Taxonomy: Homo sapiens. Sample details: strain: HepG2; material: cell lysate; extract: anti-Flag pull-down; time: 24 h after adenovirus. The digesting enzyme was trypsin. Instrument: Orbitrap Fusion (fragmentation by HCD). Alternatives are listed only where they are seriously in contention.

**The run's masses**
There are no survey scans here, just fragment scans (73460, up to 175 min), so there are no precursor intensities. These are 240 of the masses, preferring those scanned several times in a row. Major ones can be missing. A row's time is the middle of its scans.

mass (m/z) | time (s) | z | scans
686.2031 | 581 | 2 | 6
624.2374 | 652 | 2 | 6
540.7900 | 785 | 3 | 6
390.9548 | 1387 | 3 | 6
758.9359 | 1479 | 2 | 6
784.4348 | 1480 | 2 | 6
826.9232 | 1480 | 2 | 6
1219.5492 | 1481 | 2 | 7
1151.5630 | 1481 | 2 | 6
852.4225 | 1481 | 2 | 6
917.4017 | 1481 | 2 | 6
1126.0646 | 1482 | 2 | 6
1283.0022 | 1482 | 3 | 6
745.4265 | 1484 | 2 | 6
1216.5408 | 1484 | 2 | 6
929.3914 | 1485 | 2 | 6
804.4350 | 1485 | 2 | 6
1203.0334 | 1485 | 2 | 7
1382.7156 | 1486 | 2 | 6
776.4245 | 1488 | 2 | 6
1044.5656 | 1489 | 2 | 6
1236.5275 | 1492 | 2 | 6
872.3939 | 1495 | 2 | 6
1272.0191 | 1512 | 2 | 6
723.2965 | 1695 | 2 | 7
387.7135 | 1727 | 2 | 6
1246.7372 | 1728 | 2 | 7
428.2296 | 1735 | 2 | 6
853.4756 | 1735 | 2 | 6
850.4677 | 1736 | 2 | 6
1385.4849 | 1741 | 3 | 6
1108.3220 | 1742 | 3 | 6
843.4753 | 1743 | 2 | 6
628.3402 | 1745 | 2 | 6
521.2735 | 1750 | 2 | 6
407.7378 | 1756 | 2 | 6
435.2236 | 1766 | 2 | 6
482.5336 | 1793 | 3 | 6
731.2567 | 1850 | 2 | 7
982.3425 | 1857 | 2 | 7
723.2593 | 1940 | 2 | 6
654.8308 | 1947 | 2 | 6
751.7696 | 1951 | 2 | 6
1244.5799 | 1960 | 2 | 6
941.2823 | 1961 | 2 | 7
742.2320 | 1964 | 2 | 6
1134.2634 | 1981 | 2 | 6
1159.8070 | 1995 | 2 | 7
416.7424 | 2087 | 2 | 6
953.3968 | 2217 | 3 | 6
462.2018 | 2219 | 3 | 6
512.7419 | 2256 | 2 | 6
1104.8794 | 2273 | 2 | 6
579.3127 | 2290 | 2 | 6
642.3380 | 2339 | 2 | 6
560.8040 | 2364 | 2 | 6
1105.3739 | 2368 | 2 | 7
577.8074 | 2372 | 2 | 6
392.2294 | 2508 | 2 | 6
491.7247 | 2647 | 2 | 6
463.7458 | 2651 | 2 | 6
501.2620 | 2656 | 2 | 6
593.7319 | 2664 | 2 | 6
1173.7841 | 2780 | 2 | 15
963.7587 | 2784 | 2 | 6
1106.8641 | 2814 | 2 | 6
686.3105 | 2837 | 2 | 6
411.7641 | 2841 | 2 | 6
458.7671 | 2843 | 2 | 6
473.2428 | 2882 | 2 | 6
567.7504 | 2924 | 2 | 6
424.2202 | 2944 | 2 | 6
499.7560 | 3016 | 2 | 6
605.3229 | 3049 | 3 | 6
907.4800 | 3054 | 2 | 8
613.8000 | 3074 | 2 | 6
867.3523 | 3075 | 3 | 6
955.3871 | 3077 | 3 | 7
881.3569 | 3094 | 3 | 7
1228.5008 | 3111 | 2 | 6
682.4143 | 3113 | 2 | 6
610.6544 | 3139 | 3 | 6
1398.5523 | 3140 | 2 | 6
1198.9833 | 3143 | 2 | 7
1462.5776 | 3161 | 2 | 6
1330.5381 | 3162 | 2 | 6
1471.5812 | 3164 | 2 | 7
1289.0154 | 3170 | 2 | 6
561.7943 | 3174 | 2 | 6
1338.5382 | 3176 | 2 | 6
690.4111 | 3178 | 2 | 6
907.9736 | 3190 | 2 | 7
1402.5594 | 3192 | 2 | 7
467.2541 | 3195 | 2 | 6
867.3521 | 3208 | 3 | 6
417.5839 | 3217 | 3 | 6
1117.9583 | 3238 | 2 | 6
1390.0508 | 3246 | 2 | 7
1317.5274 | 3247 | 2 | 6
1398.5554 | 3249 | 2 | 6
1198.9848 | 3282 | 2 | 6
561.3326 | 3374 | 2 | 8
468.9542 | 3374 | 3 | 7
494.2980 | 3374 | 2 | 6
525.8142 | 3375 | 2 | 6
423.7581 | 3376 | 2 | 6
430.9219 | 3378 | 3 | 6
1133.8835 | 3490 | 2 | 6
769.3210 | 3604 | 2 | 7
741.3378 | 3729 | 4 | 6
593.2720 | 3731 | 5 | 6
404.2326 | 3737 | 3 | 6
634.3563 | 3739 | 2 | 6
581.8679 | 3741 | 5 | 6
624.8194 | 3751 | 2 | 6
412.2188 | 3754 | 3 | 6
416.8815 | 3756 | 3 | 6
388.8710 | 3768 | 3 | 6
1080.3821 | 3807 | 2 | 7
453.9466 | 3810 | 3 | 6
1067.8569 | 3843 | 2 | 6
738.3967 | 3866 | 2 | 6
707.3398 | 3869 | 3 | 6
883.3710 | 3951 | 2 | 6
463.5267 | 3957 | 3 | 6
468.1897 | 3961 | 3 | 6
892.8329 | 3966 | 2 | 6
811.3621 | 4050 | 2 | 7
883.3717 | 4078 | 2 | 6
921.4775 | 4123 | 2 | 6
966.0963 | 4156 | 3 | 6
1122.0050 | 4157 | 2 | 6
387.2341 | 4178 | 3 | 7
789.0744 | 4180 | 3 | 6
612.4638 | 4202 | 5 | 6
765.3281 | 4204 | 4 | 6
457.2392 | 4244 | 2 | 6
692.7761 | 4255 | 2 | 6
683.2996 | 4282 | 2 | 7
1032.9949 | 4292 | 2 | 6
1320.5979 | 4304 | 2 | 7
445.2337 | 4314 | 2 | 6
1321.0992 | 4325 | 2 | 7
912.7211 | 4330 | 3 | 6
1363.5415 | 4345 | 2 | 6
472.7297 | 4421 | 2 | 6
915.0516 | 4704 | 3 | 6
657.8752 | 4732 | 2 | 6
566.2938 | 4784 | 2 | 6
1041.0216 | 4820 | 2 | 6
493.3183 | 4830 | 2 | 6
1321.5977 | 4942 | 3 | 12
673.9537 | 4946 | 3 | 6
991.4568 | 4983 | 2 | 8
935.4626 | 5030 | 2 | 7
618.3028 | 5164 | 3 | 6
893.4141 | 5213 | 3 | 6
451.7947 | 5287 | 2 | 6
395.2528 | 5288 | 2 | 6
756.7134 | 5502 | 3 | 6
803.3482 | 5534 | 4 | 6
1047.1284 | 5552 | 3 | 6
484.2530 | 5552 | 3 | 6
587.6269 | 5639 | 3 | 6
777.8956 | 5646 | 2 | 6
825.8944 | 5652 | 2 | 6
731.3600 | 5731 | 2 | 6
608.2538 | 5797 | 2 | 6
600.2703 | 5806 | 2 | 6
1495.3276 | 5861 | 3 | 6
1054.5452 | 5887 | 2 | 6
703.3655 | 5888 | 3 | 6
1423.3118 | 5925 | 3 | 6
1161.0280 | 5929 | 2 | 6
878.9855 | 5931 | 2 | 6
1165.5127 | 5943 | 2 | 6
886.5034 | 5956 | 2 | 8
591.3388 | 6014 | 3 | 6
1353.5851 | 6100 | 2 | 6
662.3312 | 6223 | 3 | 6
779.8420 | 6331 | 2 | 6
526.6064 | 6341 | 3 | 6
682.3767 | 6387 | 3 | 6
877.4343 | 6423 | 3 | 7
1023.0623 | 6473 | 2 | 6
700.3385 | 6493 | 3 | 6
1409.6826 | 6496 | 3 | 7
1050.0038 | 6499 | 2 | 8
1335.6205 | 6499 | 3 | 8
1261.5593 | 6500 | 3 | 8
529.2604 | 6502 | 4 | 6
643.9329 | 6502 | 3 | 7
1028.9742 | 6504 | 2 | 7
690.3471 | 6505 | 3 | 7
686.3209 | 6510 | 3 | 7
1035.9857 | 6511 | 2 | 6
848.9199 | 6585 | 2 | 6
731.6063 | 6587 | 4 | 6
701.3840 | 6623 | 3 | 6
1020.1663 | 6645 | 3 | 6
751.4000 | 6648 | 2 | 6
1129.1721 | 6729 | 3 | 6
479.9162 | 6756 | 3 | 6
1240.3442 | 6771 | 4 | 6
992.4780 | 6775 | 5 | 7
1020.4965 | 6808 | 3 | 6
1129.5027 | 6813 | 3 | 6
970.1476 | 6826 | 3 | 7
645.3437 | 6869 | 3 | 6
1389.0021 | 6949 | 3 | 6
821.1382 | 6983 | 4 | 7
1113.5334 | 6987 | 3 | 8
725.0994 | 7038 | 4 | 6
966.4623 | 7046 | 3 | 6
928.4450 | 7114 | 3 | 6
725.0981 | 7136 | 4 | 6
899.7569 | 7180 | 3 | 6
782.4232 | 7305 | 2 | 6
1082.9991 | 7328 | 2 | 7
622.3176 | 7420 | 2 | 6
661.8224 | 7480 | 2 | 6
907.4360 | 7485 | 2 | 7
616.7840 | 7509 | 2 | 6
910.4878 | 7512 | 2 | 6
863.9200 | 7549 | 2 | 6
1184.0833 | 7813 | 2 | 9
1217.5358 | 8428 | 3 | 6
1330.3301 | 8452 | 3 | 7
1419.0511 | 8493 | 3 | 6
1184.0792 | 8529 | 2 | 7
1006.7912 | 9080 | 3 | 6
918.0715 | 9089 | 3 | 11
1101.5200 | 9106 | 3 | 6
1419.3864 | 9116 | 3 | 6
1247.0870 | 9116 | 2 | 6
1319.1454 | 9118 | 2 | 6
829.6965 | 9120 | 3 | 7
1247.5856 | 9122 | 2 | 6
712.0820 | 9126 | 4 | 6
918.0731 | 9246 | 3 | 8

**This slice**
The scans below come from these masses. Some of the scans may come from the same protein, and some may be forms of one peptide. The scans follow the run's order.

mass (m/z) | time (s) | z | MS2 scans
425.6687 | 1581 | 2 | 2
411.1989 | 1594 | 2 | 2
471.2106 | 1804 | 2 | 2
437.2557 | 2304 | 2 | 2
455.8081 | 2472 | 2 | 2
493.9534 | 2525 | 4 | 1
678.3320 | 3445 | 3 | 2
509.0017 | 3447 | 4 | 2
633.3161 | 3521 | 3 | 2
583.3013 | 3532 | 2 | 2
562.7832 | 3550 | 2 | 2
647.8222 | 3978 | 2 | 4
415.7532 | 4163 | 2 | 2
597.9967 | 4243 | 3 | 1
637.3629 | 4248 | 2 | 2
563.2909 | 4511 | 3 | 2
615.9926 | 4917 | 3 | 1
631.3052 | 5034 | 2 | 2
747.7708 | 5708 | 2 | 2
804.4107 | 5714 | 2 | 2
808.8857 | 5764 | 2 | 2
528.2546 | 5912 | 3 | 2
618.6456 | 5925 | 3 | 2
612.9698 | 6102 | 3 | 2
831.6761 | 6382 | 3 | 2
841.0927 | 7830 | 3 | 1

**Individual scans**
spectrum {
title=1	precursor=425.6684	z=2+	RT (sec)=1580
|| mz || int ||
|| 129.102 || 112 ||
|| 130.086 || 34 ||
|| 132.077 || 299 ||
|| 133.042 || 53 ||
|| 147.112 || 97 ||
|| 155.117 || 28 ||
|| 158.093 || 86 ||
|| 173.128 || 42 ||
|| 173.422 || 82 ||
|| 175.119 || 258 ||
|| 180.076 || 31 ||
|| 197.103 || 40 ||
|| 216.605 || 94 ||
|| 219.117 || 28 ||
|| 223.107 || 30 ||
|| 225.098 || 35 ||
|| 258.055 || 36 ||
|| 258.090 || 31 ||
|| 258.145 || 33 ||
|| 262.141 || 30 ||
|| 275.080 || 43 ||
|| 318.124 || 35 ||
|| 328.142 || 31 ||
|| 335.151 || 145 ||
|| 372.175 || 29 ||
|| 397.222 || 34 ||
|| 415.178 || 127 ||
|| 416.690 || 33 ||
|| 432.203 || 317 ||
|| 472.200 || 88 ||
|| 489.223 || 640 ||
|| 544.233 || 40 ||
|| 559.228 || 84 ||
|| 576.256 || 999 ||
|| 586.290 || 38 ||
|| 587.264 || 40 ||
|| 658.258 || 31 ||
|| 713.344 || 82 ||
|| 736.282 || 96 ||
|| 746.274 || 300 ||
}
Fragment assignments:
| m/z | ion |
|---|---|
| 576.256 | y5 |
| 489.223 | y4 |
| 432.203 | y3 |
| 175.119 | y1 |
| 335.151 | y2 |
| 415.178 | y3-NH3 |
| 736.282 | y6 |
| 472.200 | y4-NH3 |
| 158.093 | y1-NH3 |
| 559.228 | y5-NH3 |
| 133.042 | immonium C(cam) |
| 275.080 | b2 |
| 258.055 | b2-NH3 |
| 318.124 | y2-NH3 |
| 258.090 | PC[Carbamidomethyl] internal |
Interpretation: NC[Carbamidomethyl]SGPC[Carbamidomethyl]R
How sure: confident, 99%
Protein: CCN family member 2 (CCN2, P29279)

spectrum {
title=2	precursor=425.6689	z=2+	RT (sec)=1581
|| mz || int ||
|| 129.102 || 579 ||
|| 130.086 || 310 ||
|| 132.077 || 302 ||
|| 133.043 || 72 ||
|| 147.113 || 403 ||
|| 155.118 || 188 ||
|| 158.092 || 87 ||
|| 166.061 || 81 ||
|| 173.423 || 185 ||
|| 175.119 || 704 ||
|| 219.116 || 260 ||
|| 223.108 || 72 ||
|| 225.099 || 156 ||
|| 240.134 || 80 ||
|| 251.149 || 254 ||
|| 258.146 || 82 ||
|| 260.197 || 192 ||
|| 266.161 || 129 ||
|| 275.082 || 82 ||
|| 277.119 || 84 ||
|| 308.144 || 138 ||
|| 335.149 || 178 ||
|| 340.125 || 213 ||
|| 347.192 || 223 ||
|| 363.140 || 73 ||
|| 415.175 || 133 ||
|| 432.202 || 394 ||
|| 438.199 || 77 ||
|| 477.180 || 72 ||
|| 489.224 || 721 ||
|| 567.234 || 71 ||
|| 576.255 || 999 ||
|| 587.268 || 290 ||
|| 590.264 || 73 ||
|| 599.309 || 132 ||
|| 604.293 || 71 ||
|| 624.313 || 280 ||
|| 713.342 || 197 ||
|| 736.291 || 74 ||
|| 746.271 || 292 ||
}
The same precursor as scan 1 and at about the same time. Recurring here: scan 1's b2, y1, y2, y3, y4, y5 and y6.
Fragment assignments:
| m/z | ion |
|---|---|
| 576.255 | y5 |
| 489.224 | y4 |
| 175.119 | y1 |
| 432.202 | y3 |
| 335.149 | y2 |
| 415.175 | y3-NH3 |
| 158.092 | y1-NH3 |
| 275.082 | b2 |
| 736.291 | y6 |
| 133.043 | immonium C(cam) |
Interpretation: NC[Carbamidomethyl]SGPC[Carbamidomethyl]R
How sure: confident, 99%
Protein: CCN family member 2 (CCN2, P29279)

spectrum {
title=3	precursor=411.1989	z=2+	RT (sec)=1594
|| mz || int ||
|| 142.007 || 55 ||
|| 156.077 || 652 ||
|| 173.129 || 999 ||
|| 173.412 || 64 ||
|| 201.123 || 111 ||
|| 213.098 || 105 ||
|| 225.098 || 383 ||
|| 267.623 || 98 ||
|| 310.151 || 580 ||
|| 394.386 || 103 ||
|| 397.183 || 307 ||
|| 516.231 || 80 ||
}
Fragment assignments:
| m/z | ion |
|---|---|
| 156.077 | y1 |
| 310.151 | y3 |
| 213.098 | y2 |
Interpretation: EPREPGH
How sure: fairly confident, 90%
Protein: Titin (TTN, Q8WZ42)

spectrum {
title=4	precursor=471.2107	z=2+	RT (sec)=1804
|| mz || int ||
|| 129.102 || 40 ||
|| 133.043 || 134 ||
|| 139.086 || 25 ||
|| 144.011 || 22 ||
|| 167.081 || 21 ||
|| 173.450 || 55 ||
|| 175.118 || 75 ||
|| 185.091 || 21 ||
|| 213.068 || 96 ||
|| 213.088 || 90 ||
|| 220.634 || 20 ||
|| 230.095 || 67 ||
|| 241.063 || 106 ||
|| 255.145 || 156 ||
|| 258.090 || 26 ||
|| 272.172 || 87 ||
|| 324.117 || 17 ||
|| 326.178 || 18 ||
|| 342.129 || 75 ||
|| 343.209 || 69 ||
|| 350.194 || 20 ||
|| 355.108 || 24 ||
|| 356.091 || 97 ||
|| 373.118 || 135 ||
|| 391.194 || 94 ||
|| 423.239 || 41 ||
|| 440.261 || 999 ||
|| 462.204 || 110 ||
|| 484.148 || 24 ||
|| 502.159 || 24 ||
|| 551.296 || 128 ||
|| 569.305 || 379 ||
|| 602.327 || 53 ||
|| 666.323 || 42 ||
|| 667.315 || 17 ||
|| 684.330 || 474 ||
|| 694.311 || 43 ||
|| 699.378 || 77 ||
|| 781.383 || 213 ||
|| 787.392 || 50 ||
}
Fragment assignments:
| m/z | ion |
|---|---|
| 440.261 | y4 |
| 684.330 | y6 |
| 569.305 | y5 |
| 781.383 | y7 |
| 255.145 | y2-NH3 |
| 373.118 | b3 |
| 133.043 | a1 |
| 551.296 | y5-H2O |
| 462.204 | parent-H2O++ |
| 391.194 | y7++ |
| 213.088 | PD internal |
| 272.172 | y2 |
| 342.129 | PDE internal |
| 175.118 | y1 |
| 343.209 | y3 |
| 230.095 | a2 |
| 666.323 | y6-H2O |
| 258.090 | b2 |
| 502.159 | b4 |
| 355.108 | b3-H2O |
| 484.148 | b4-H2O |
| 185.091 | PD-CO internal |
| 220.634 | y4++ |
| 326.178 | y3-NH3 |
| 324.117 | PDE-H2O internal |
Interpretation: C[Carbamidomethyl]PDEPAPR
How sure: confident, 99%
Protein: CCN family member 2 (CCN2, P29279)

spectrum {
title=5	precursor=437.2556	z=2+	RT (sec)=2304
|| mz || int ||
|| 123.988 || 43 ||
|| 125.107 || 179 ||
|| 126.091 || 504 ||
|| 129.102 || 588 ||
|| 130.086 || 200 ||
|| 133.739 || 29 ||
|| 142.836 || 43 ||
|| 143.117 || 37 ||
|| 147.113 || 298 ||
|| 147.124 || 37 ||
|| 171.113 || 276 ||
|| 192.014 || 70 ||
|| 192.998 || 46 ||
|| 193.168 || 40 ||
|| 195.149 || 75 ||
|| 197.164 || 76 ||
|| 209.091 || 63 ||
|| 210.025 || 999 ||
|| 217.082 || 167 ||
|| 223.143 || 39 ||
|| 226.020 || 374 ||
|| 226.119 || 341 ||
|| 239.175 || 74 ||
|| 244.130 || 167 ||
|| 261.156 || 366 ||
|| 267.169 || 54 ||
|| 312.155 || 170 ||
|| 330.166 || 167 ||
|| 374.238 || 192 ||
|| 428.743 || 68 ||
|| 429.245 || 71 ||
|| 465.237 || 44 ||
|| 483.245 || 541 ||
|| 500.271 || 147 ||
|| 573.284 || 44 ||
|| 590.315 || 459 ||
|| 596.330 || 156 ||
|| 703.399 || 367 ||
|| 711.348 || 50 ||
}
Fragment assignments: -
Interpretation: no reliable match

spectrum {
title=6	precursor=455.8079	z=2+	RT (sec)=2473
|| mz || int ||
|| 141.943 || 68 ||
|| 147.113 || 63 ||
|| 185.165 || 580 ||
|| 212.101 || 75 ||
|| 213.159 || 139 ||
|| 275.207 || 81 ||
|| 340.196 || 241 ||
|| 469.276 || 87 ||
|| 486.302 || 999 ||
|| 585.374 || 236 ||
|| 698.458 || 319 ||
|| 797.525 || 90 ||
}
Fragment assignments:
| m/z | ion |
|---|---|
| 486.302 | y4 |
| 185.165 | a2 |
| 698.458 | y6 |
| 340.196 | PNK internal |
| 585.374 | y5 |
| 213.159 | b2 |
| 797.525 | y7 |
| 469.276 | y4-NH3 |
| 275.207 | y2 |
| 212.101 | PN internal |
| 147.113 | y1 |
Interpretation: IVLVPNKK
How sure: confident, 99%
Protein: Sterol 26-hydroxylase, mitochondrial (CYP27A1, Q02318)

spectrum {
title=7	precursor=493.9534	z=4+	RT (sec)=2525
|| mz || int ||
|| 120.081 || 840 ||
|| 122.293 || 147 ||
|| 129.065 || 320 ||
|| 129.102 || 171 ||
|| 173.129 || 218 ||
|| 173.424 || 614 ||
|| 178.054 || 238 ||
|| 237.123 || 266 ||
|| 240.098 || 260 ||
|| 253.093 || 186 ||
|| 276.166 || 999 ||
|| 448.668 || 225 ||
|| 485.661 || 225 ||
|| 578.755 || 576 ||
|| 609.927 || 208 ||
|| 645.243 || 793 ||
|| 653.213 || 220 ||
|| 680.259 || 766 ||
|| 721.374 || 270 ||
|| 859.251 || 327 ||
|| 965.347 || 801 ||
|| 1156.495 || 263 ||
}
Fragment assignments:
| m/z | ion |
|---|---|
| 276.166 | y2 |
| 120.081 | immonium F |
| 680.259 | y5 |
| 578.755 | y9++ |
| 1156.495 | b9 |
| 240.098 | b2-H2O |
| 448.668 | b7-H2O++ |
| 253.093 | DH internal |
Interpretation: EQFC[Carbamidomethyl]DHPLEHC[Carbamidomethyl]EDTR
How sure: fairly confident, 90%
Protein: Ankyrin repeat and SOCS box protein 1 (ASB1, Q9Y576)

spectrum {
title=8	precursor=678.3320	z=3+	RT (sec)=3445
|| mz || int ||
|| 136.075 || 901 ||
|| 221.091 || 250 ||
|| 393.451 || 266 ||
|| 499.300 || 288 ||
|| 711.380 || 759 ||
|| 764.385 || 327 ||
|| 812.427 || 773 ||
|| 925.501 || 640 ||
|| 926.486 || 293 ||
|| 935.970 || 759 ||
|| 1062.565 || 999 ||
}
Fragment assignments:
| m/z | ion |
|---|---|
| 1062.565 | y9 |
| 136.075 | immonium Y |
| 812.427 | y7 |
| 711.380 | y6 |
| 925.501 | y8 |
| 764.385 | y13++ |
| 499.300 | y4 |
| 221.091 | b2 |
Interpretation: YGADVDVNHHLTPDVQPR
How sure: fairly confident, 90%
Protein: Ankyrin repeat and SOCS box protein 1 (ASB1, Q9Y576)

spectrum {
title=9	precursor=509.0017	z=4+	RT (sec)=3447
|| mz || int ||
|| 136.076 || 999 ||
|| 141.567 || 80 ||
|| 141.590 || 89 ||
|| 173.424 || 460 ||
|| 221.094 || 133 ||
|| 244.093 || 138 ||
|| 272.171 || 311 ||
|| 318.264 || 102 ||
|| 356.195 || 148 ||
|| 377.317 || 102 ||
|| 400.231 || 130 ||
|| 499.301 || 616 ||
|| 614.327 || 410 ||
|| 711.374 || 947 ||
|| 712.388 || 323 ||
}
The same neutral mass as scan 8, at another charge and at about the same time. The peaks in common include scan 8's b2, y4 and y6.
Fragment assignments:
| m/z | ion |
|---|---|
| 136.076 | immonium Y |
| 711.374 | y6 |
| 499.301 | y4 |
| 614.327 | y5 |
| 272.171 | y2 |
| 356.195 | y6++ |
| 244.093 | GAD internal |
| 221.094 | b2 |
| 400.231 | y3 |
Interpretation: YGADVDVNHHLTPDVQPR
How sure: fairly confident, 90%
Protein: Ankyrin repeat and SOCS box protein 1 (ASB1, Q9Y576)

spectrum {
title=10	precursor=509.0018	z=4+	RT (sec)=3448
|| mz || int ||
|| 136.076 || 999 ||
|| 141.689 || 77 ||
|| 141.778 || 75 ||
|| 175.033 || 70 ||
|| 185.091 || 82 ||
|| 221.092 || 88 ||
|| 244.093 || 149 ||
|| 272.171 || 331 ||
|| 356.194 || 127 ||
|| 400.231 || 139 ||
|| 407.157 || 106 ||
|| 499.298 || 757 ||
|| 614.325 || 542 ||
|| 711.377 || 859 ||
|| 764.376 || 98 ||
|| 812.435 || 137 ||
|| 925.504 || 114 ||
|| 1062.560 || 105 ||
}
The same precursor as scan 9 and at about the same time. Recurring here: that scan's b2, y2, y3, y4, y5, y6 and y6++.
Fragment assignments:
| m/z | ion |
|---|---|
| 136.076 | immonium Y |
| 711.377 | y6 |
| 499.298 | y4 |
| 614.325 | y5 |
| 272.171 | y2 |
| 244.093 | GAD internal |
| 400.231 | y3 |
| 812.435 | y7 |
| 356.194 | y6++ |
| 925.504 | y8 |
| 407.157 | b4 |
| 1062.560 | y9 |
| 764.376 | y13++ |
| 221.092 | b2 |
Interpretation: YGADVDVNHHLTPDVQPR
How sure: confident, 99%
Protein: Ankyrin repeat and SOCS box protein 1 (ASB1, Q9Y576)

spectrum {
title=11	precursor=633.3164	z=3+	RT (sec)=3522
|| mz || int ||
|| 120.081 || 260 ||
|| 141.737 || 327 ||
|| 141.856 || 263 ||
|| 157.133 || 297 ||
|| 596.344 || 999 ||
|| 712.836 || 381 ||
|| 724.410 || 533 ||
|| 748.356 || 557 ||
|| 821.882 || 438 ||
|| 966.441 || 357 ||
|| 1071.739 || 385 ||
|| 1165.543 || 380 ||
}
Fragment assignments:
| m/z | ion |
|---|---|
| 596.344 | y6 |
| 748.356 | y15++ |
| 724.410 | y7 |
| 821.882 | y16++ |
| 712.836 | y14++ |
| 1165.543 | y11 |
| 157.133 | a2 |
| 120.081 | immonium F |
Interpretation: LAAFAGTTSGC[Carbamidomethyl]HQGPGPLR
How sure: fairly confident, 90%
Protein: Inactive tyrosine-protein kinase PRAG1 (PRAG1, Q86YV5)

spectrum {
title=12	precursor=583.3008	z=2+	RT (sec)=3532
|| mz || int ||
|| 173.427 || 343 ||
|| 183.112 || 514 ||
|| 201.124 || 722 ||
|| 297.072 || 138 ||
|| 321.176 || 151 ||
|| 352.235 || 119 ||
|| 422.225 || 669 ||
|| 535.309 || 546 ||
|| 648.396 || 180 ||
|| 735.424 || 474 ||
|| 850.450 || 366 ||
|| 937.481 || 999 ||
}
Fragment assignments:
| m/z | ion |
|---|---|
| 937.481 | y9 |
| 201.124 | a2 |
| 422.225 | y4 |
| 535.309 | y5 |
| 735.424 | y7 |
| 850.450 | y8 |
| 648.396 | y6 |
| 321.176 | y3 |
Interpretation: EVSDSLLTSSK
How sure: confident, 99%
Protein: Perilipin-2 (PLIN2, Q99541)

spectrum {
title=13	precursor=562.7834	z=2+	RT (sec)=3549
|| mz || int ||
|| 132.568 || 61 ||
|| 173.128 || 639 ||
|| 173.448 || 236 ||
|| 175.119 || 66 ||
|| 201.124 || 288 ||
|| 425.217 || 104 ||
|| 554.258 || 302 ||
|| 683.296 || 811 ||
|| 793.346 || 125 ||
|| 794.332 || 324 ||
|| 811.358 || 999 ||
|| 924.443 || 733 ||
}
Fragment assignments:
| m/z | ion |
|---|---|
| 811.358 | y6 |
| 683.296 | y5 |
| 924.443 | y7 |
| 173.128 | a2 |
| 794.332 | y6-NH3 |
| 554.258 | y4 |
| 201.124 | b2 |
| 793.346 | y6-H2O |
| 425.217 | y3 |
| 175.119 | y1 |
Interpretation: SLLQEESYR
How sure: confident, 99%
Protein: Ankyrin repeat and SOCS box protein 1 (ASB1, Q9Y576)

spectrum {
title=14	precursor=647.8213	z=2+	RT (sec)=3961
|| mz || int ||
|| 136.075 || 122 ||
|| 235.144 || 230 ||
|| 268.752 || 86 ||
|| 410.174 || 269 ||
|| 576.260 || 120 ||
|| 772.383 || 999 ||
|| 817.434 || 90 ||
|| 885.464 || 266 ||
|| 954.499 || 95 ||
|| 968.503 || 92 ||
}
Fragment assignments:
| m/z | ion |
|---|---|
| 772.383 | y7 |
| 410.174 | b4 |
| 885.464 | y8 |
Interpretation: QHSGIGHAM[Oxidation]VNK
How sure: tentative, 60%
Protein: Isoform 3a of Neurexin-1 (NRXN1, Q9ULB1-3), if the peptide is right

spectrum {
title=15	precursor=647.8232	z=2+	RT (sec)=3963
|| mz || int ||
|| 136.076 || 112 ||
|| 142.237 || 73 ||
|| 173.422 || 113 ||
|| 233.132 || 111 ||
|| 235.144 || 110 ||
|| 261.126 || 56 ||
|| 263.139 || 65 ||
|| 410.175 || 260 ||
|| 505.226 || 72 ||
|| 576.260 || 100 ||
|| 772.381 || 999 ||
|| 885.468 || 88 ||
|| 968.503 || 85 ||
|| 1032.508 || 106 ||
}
Fragment assignments:
| m/z | ion |
|---|---|
| 772.381 | y7 |
| 410.175 | b4 |
| 885.468 | y8 |
Interpretation: QHSGIGHAM[Oxidation]VNK
How sure: doubtful, 35%
Protein: Isoform 3a of Neurexin-1 (NRXN1, Q9ULB1-3), if the peptide is right

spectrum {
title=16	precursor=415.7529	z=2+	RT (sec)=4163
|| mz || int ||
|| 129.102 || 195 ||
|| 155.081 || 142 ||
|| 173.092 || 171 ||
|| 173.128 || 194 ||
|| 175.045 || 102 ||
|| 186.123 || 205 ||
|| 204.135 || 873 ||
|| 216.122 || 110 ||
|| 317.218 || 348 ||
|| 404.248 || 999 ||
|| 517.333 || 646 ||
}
Fragment assignments:
| m/z | ion |
|---|---|
| 404.248 | y4 |
| 204.135 | y2 |
| 517.333 | y5 |
| 317.218 | y3 |
| 186.123 | y2-H2O |
| 129.102 | y1-H2O |
| 173.092 | a2 |
Interpretation: EALLSIGK
How sure: confident, 99%
Protein: Protein FAM136A (FAM136A, Q96C01)

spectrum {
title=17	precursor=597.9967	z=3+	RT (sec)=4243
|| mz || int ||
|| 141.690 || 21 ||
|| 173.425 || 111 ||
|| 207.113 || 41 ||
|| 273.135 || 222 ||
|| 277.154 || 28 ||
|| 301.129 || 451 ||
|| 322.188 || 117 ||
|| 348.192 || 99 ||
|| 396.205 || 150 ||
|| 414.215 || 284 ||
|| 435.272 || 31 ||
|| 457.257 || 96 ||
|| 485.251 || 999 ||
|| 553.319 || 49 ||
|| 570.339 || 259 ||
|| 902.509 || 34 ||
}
Fragment assignments:
| m/z | ion |
|---|---|
| 485.251 | b4 |
| 348.192 | b6++ |
| 277.154 | y5++ |
Interpretation: VNRDPIKAMTLGVSYK
How sure: tentative, 60%
Protein: Titin (TTN, Q8WZ42), if the peptide is right

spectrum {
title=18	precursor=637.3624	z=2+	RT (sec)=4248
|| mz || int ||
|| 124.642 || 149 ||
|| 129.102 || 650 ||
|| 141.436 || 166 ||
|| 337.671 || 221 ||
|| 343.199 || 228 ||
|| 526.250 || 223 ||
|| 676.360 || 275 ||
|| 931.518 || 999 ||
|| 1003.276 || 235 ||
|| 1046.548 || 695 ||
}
Fragment assignments:
| m/z | ion |
|---|---|
| 931.518 | y8 |
| 1046.548 | y9 |
| 129.102 | y1-H2O |
| 343.199 | b3 |
Interpretation: KVDPEALQVFK
How sure: tentative, 60%
Protein: Ankyrin repeat and SOCS box protein 1 (ASB1, Q9Y576), if the peptide is right

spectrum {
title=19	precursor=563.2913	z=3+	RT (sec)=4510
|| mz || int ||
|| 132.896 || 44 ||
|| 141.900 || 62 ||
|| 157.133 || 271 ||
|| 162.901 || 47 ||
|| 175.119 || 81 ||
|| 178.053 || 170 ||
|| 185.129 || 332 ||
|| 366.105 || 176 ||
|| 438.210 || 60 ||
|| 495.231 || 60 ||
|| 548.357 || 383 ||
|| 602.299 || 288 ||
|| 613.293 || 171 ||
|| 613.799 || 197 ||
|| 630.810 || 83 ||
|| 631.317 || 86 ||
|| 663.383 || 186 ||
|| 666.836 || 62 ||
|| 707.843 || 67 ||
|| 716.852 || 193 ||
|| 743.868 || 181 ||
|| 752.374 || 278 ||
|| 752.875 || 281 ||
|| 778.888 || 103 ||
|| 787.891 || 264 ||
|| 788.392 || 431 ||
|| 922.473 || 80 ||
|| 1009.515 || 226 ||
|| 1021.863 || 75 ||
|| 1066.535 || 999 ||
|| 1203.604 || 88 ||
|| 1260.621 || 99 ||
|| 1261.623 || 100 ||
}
Fragment assignments:
| m/z | ion |
|---|---|
| 1066.535 | y9 |
| 788.392 | y15++ isotope |
| 548.357 | y4 |
| 185.129 | b2 |
| 602.299 | y10++ |
| 752.875 | y14++ isotope |
| 752.374 | y14++ |
| 157.133 | a2 |
| 787.891 | y15++ |
| 1009.515 | y8 |
| 716.852 | y13++ |
| 663.383 | y5 |
| 743.868 | y14-NH3++ |
| 778.888 | y15-H2O++ |
| 1261.623 | y11 isotope |
| 1260.621 | y11 |
| 1203.604 | y10 |
| 631.317 | y11++ isotope |
| 630.810 | y11++ |
| 175.119 | y1 |
| 922.473 | y7 |
| 707.843 | y13-H2O++ |
Interpretation: IAATAGHGSC[Carbamidomethyl]VDFLIR
How sure: confident, 99%
Protein: Ankyrin repeat and SOCS box protein 1 (ASB1, Q9Y576)

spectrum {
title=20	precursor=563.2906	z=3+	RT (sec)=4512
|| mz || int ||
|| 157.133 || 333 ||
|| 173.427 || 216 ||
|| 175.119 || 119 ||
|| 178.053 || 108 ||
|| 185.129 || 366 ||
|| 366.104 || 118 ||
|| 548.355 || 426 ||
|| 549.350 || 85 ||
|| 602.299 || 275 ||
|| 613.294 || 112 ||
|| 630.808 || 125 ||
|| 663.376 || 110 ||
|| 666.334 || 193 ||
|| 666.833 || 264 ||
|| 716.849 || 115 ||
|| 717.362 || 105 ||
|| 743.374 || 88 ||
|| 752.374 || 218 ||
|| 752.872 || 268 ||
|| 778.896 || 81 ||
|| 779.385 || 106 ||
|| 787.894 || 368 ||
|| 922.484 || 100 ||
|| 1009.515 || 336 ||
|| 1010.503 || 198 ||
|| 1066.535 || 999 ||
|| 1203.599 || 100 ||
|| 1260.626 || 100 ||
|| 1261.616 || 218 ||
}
Same precursor as scan 19 and at about the same time. Recurring here: scan 19's y9, y10, y10++, y11, y11++, y13++, y14++ and y15++.
Fragment assignments:
| m/z | ion |
|---|---|
| 1066.535 | y9 |
| 548.355 | y4 |
| 787.894 | y15++ |
| 185.129 | b2 |
| 1009.515 | y8 |
| 157.133 | a2 |
| 602.299 | y10++ |
| 752.872 | y14++ isotope |
| 666.833 | y12++ isotope |
| 752.374 | y14++ |
| 666.334 | y12++ |
| 630.808 | y11++ |
| 175.119 | y1 |
| 716.849 | y13++ |
| 663.376 | y5 |
| 779.385 | y15-NH3++ |
| 922.484 | y7 |
| 1203.599 | y10 |
| 1260.626 | y11 |
| 743.374 | y14-H2O++ |
| 778.896 | y15-H2O++ |
Interpretation: IAATAGHGSC[Carbamidomethyl]VDFLIR
How sure: confident, 99%
Protein: Ankyrin repeat and SOCS box protein 1 (ASB1, Q9Y576)

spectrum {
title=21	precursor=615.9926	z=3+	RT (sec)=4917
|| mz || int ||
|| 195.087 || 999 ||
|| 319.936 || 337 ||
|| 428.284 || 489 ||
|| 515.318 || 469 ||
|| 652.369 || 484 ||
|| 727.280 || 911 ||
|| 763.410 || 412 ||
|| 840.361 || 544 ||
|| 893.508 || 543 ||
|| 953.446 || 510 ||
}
Fragment assignments:
| m/z | ion |
|---|---|
| 195.087 | b2 |
| 727.280 | b7 |
| 840.361 | b8 |
| 893.508 | y8 |
| 953.446 | b9 |
| 428.284 | y4 |
| 652.369 | y6 |
| 515.318 | y5 |
| 763.410 | y7-NH3 |
Interpretation: GHGDIC[Carbamidomethyl]SLLLQHSPALK
How sure: fairly confident, 90%
Protein: Ankyrin repeat domain-containing protein 39 (ANKRD39, Q53RE8)

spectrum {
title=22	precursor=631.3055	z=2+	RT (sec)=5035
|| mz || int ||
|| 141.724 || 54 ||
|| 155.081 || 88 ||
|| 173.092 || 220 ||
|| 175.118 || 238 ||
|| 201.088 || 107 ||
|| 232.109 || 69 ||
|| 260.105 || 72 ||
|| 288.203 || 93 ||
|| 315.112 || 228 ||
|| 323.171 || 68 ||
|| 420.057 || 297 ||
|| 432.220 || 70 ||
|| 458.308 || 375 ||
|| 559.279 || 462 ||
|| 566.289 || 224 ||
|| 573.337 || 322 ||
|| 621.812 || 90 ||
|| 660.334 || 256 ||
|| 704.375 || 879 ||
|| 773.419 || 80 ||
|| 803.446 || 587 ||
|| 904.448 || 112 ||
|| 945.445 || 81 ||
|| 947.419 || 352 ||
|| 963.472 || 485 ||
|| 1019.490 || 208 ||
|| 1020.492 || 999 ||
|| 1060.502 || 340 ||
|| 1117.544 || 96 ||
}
Fragment assignments:
| m/z | ion |
|---|---|
| 1020.492 | y9 |
| 704.375 | y6 |
| 803.446 | y7 |
| 963.472 | y8 |
| 559.279 | y10++ |
| 458.308 | y4 |
| 573.337 | y5 |
| 175.118 | y1 |
| 315.112 | PGC[Carbamidomethyl] internal |
| 1117.544 | y10 |
| 288.203 | y2 |
| 155.081 | PG internal |
| 260.105 | C[Carbamidomethyl]V internal |
Interpretation: GSPGC[Carbamidomethyl]VMDAVLR
How sure: confident, 99%
Protein: Ankyrin repeat and SOCS box protein 1 (ASB1, Q9Y576)

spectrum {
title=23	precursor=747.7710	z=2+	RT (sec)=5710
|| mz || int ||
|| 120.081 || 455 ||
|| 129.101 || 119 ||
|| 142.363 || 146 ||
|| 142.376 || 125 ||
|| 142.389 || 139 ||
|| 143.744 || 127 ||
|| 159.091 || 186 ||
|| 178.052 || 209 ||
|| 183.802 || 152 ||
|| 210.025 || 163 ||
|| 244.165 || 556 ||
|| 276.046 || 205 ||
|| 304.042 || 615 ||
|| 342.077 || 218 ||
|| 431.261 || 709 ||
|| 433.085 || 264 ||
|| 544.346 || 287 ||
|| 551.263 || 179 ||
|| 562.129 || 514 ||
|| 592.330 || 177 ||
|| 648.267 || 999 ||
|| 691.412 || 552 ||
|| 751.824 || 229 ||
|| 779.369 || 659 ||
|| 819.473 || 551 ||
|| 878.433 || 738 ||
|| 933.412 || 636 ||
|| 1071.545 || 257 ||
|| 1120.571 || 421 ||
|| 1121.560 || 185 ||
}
Fragment assignments:
| m/z | ion |
|---|---|
| 648.267 | y5 |
| 933.412 | y7 |
| 304.042 | b2 |
| 244.165 | y2 |
| 562.129 | b4 |
| 433.085 | b3 |
| 276.046 | a2 |
| 159.091 | immonium W |
| 129.101 | y1-H2O |
Interpretation: C[Pyro-carbamidomethyl]C[Carbamidomethyl]EEWVC[Carbamidomethyl]DEPK
How sure: fairly confident, 90%
Protein: CCN family member 2 (CCN2, P29279)

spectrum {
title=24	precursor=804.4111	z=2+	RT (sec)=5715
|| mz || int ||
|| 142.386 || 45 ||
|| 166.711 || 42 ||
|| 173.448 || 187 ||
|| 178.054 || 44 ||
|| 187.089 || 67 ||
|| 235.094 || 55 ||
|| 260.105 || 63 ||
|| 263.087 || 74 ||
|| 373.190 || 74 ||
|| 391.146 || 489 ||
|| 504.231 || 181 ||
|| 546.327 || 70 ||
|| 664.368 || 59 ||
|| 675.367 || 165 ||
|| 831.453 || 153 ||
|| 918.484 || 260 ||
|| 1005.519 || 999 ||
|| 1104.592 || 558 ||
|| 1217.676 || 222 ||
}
Fragment assignments:
| m/z | ion |
|---|---|
| 1005.519 | y10 |
| 1104.592 | y11 |
| 391.146 | b3 |
| 918.484 | y9 |
| 1217.676 | y12 |
| 504.231 | b4 |
| 675.367 | y6 |
| 831.453 | y8 |
| 373.190 | MQL internal |
| 263.087 | b2 |
| 546.327 | y5 |
| 260.105 | MQ internal |
| 664.368 | y13-H2O++ |
| 235.094 | a2 |
Interpretation: MMQLVSSGVENALTK
How sure: confident, 99%
Protein: Perilipin-2 (PLIN2, Q99541)

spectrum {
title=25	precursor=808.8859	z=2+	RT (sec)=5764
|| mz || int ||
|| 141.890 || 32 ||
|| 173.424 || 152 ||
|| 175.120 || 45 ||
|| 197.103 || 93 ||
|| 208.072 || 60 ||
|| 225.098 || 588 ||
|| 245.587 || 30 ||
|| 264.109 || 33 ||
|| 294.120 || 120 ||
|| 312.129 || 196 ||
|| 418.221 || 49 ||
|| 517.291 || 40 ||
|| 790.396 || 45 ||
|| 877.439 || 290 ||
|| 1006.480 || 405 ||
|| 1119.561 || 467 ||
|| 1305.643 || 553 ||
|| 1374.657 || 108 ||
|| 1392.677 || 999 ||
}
Fragment assignments:
| m/z | ion |
|---|---|
| 1392.677 | y11 |
| 225.098 | b2 |
| 1305.643 | y10 |
| 1119.561 | y9 |
| 1006.480 | y8 |
| 877.439 | y7 |
| 312.129 | b3 |
| 294.120 | b3-H2O |
| 1374.657 | y11-H2O |
| 197.103 | a2 |
| 418.221 | y3 |
| 175.120 | y1 |
| 790.396 | y6 |
| 517.291 | y4 |
Interpretation: SHSWLESC[Carbamidomethyl]IVGWR
How sure: confident, 99%
Protein: Mannose-1-phosphate guanylyltransferase catalytic subunit beta (GMPPB, Q9Y5P6)

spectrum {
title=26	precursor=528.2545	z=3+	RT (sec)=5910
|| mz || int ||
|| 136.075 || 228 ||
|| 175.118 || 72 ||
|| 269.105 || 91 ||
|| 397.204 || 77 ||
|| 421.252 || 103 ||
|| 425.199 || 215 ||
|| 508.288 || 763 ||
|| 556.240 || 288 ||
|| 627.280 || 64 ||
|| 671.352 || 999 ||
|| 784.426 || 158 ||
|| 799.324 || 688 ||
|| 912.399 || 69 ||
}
Fragment assignments:
| m/z | ion |
|---|---|
| 671.352 | y5 |
| 508.288 | y4 |
| 799.324 | b8 |
| 556.240 | b5 |
| 136.075 | immonium Y |
| 425.199 | b4 |
| 784.426 | y6 |
| 421.252 | y3 |
| 269.105 | b2 |
| 397.204 | a4 |
| 175.118 | y1 |
| 912.399 | b9 |
| 627.280 | b6 |
Interpretation: HMGVMAGDIYSVFR
How sure: confident, 99%
Protein: Perilipin-2 (PLIN2, Q99541)

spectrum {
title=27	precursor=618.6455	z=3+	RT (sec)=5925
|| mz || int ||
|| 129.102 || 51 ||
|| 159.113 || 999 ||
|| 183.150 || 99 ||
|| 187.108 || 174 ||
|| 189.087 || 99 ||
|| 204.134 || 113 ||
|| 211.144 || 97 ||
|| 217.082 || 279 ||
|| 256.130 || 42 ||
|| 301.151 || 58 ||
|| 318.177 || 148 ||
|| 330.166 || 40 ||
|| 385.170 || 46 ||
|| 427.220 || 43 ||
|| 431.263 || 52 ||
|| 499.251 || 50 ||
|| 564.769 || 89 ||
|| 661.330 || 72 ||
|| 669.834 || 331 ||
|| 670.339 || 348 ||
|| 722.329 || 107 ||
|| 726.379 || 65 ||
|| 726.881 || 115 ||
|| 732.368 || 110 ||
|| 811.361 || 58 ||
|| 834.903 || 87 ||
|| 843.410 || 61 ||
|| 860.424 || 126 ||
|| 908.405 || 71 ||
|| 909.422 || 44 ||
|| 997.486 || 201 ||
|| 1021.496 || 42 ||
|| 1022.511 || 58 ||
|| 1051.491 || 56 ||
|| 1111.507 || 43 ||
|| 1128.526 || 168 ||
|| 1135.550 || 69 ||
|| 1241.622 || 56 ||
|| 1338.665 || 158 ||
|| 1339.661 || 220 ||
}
Fragment assignments:
| m/z | ion |
|---|---|
| 159.113 | a2 |
| 670.339 | y11++ isotope |
| 669.834 | y11++ |
| 217.082 | SE internal |
| 1339.661 | y11 isotope |
| 997.486 | y8 |
| 187.108 | b2 |
| 1128.526 | y9 |
| 1338.665 | y11 |
| 318.177 | y3 |
| 860.424 | y7 |
| 204.134 | y2 |
| 732.368 | y6 |
| 722.329 | PIMHQD internal |
| 183.150 | LP-CO internal |
| 189.087 | SE-CO internal |
| 211.144 | LP internal |
| 564.769 | y9++ |
| 661.330 | y11-NH3++ |
| 726.379 | y12++ |
| 843.410 | y7-NH3 |
| 301.151 | y3-NH3 |
| 1241.622 | y10 |
| 431.263 | y4 |
| 129.102 | y1-H2O |
| 499.251 | y8++ |
| 385.170 | b4-H2O |
| 427.220 | SELP internal |
| 1111.507 | y9-NH3 |
| 256.130 | b3-H2O |
| 330.166 | SEL internal |
Interpretation: SVSELPIMHQDWLNGK
How sure: confident, 99%

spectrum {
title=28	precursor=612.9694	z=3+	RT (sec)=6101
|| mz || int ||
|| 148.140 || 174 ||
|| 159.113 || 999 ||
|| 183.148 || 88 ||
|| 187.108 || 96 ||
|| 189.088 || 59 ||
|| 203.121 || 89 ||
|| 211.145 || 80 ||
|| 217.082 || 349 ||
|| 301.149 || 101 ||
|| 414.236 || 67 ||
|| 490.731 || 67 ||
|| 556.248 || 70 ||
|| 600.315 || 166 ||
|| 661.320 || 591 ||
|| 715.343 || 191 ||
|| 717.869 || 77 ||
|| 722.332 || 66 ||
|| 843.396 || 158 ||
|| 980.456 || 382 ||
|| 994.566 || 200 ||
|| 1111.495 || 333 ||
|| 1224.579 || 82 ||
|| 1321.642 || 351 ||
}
Compared with scan 27, the neutral mass is about 17.03 Da lighter. Recurring here: that scan's b2. Shifted by that mass: scan 27's y3 to 301.149, y4 to 414.236, y6 to 715.343, y7 to 843.396, y8 to 980.456.
Fragment assignments:
| m/z | ion |
|---|---|
| 159.113 | a2 |
| 661.320 | y11++ |
| 980.456 | y8 |
| 1321.642 | y11 |
| 217.082 | SE internal |
| 1111.495 | y9 |
| 715.343 | y6 |
| 600.315 | y5 |
| 843.396 | y7 |
| 301.149 | y3 |
| 187.108 | b2 |
| 183.148 | LP-CO internal |
| 1224.579 | y10 |
| 211.145 | LP internal |
| 717.869 | y12++ |
| 556.248 | y9++ |
| 490.731 | y8++ |
| 414.236 | y4 |
| 722.332 | PIMHQD internal |
| 189.088 | SE-CO internal |
Interpretation: SVSELPIMHQDWLN[Ammonia-loss]GK
How sure: leaning, 75%

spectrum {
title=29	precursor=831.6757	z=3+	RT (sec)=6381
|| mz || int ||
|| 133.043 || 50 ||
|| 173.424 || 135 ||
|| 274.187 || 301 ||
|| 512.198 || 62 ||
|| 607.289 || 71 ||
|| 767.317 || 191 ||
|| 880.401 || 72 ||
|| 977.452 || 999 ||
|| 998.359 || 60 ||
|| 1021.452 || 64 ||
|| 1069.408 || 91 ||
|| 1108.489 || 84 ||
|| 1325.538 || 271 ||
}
Fragment assignments:
| m/z | ion |
|---|---|
| 977.452 | y8 |
| 274.187 | y2 |
| 1325.538 | y11 |
| 767.317 | y6 |
| 1069.408 | b9 |
| 1108.489 | y9 |
| 880.401 | y7 |
| 607.289 | y5 |
| 998.359 | b8 |
| 133.043 | immonium C(cam) |
Interpretation: YQC[Carbamidomethyl]TC[Carbamidomethyl]LDGAVGC[Carbamidomethyl]MPLC[Carbamidomethyl]SMDVR
How sure: confident, 99%
Protein: CCN family member 2 (CCN2, P29279)

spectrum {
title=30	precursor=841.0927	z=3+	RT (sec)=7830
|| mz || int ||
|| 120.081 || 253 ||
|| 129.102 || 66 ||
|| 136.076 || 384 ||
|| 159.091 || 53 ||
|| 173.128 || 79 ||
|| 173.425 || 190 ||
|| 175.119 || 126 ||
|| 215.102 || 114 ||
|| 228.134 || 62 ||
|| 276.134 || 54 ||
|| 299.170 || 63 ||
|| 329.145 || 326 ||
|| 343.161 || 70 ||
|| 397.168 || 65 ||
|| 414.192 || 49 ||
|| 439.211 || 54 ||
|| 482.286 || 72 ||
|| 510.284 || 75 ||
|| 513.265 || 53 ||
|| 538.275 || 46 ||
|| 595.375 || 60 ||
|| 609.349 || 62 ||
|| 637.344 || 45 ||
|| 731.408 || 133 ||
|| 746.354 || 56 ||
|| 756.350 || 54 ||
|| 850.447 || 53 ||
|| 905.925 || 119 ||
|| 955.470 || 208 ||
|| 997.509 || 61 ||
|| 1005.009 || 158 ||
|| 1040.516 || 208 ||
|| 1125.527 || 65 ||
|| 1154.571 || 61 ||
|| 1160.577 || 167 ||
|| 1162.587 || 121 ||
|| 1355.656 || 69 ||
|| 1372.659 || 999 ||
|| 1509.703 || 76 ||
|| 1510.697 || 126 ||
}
Fragment assignments: -
Interpretation: none found

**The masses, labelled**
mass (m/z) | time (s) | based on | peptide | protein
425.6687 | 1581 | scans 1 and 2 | NC[Carbamidomethyl]SGPC[Carbamidomethyl]R | CCN2
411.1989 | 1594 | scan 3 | EPREPGH | TTN
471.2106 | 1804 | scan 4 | C[Carbamidomethyl]PDEPAPR | CCN2
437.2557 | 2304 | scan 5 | unknown | -
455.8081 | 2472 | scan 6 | IVLVPNKK | CYP27A1
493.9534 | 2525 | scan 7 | EQFC[Carbamidomethyl]DHPLEHC[Carbamidomethyl]EDTR | ASB1
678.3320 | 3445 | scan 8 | YGADVDVNHHLTPDVQPR | ASB1
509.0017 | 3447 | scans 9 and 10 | YGADVDVNHHLTPDVQPR | ASB1
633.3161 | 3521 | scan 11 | LAAFAGTTSGC[Carbamidomethyl]HQGPGPLR | PRAG1
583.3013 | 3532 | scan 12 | EVSDSLLTSSK | PLIN2
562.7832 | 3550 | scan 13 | SLLQEESYR | ASB1
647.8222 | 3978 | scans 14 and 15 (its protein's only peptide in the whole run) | QHSGIGHAM[Oxidation]VNK (uncertain) | NRXN1, if the peptide is right (rests on one peptide)
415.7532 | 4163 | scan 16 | EALLSIGK | FAM136A
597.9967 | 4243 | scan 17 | VNRDPIKAMTLGVSYK (uncertain) | TTN, if the peptide is right
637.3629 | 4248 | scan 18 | KVDPEALQVFK (uncertain) | ASB1, if the peptide is right
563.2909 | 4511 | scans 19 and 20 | IAATAGHGSC[Carbamidomethyl]VDFLIR | ASB1
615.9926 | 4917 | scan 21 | GHGDIC[Carbamidomethyl]SLLLQHSPALK | ANKRD39
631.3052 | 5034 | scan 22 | GSPGC[Carbamidomethyl]VMDAVLR | ASB1
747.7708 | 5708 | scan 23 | C[Pyro-carbamidomethyl]C[Carbamidomethyl]EEWVC[Carbamidomethyl]DEPK | CCN2
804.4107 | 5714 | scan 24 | MMQLVSSGVENALTK | PLIN2
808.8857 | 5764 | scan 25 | SHSWLESC[Carbamidomethyl]IVGWR | GMPPB
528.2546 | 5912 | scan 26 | HMGVMAGDIYSVFR | PLIN2
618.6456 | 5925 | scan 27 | SVSELPIMHQDWLNGK | -
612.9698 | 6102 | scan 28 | SVSELPIMHQDWLN[Ammonia-loss]GK (uncertain) | -
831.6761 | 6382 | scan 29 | YQC[Carbamidomethyl]TC[Carbamidomethyl]LDGAVGC[Carbamidomethyl]MPLC[Carbamidomethyl]SMDVR | CCN2
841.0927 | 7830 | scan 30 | unknown | -

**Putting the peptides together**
- Scans 1, 2, 4, 23 and 29: 4 peptides of CCN family member 2 (CCN2, P29279). These scans cover residues 28-42, 122-142 and 160-170 of its 349 residues.
- Scans 7, 8, 9, 10, 13, 19, 20 and 22: 5 peptides of Ankyrin repeat and SOCS box protein 1 (ASB1, Q9Y576). These scans cover residues 26-40, 55-63, 84-99, 166-183 and 234-245 of its 335 residues. Scan 18 may belong here too.
- Scans 12, 24 and 26: 3 peptides of Perilipin-2 (PLIN2, Q99541). These scans cover residues 168-182, 345-358 and 365-375 of its 437 residues.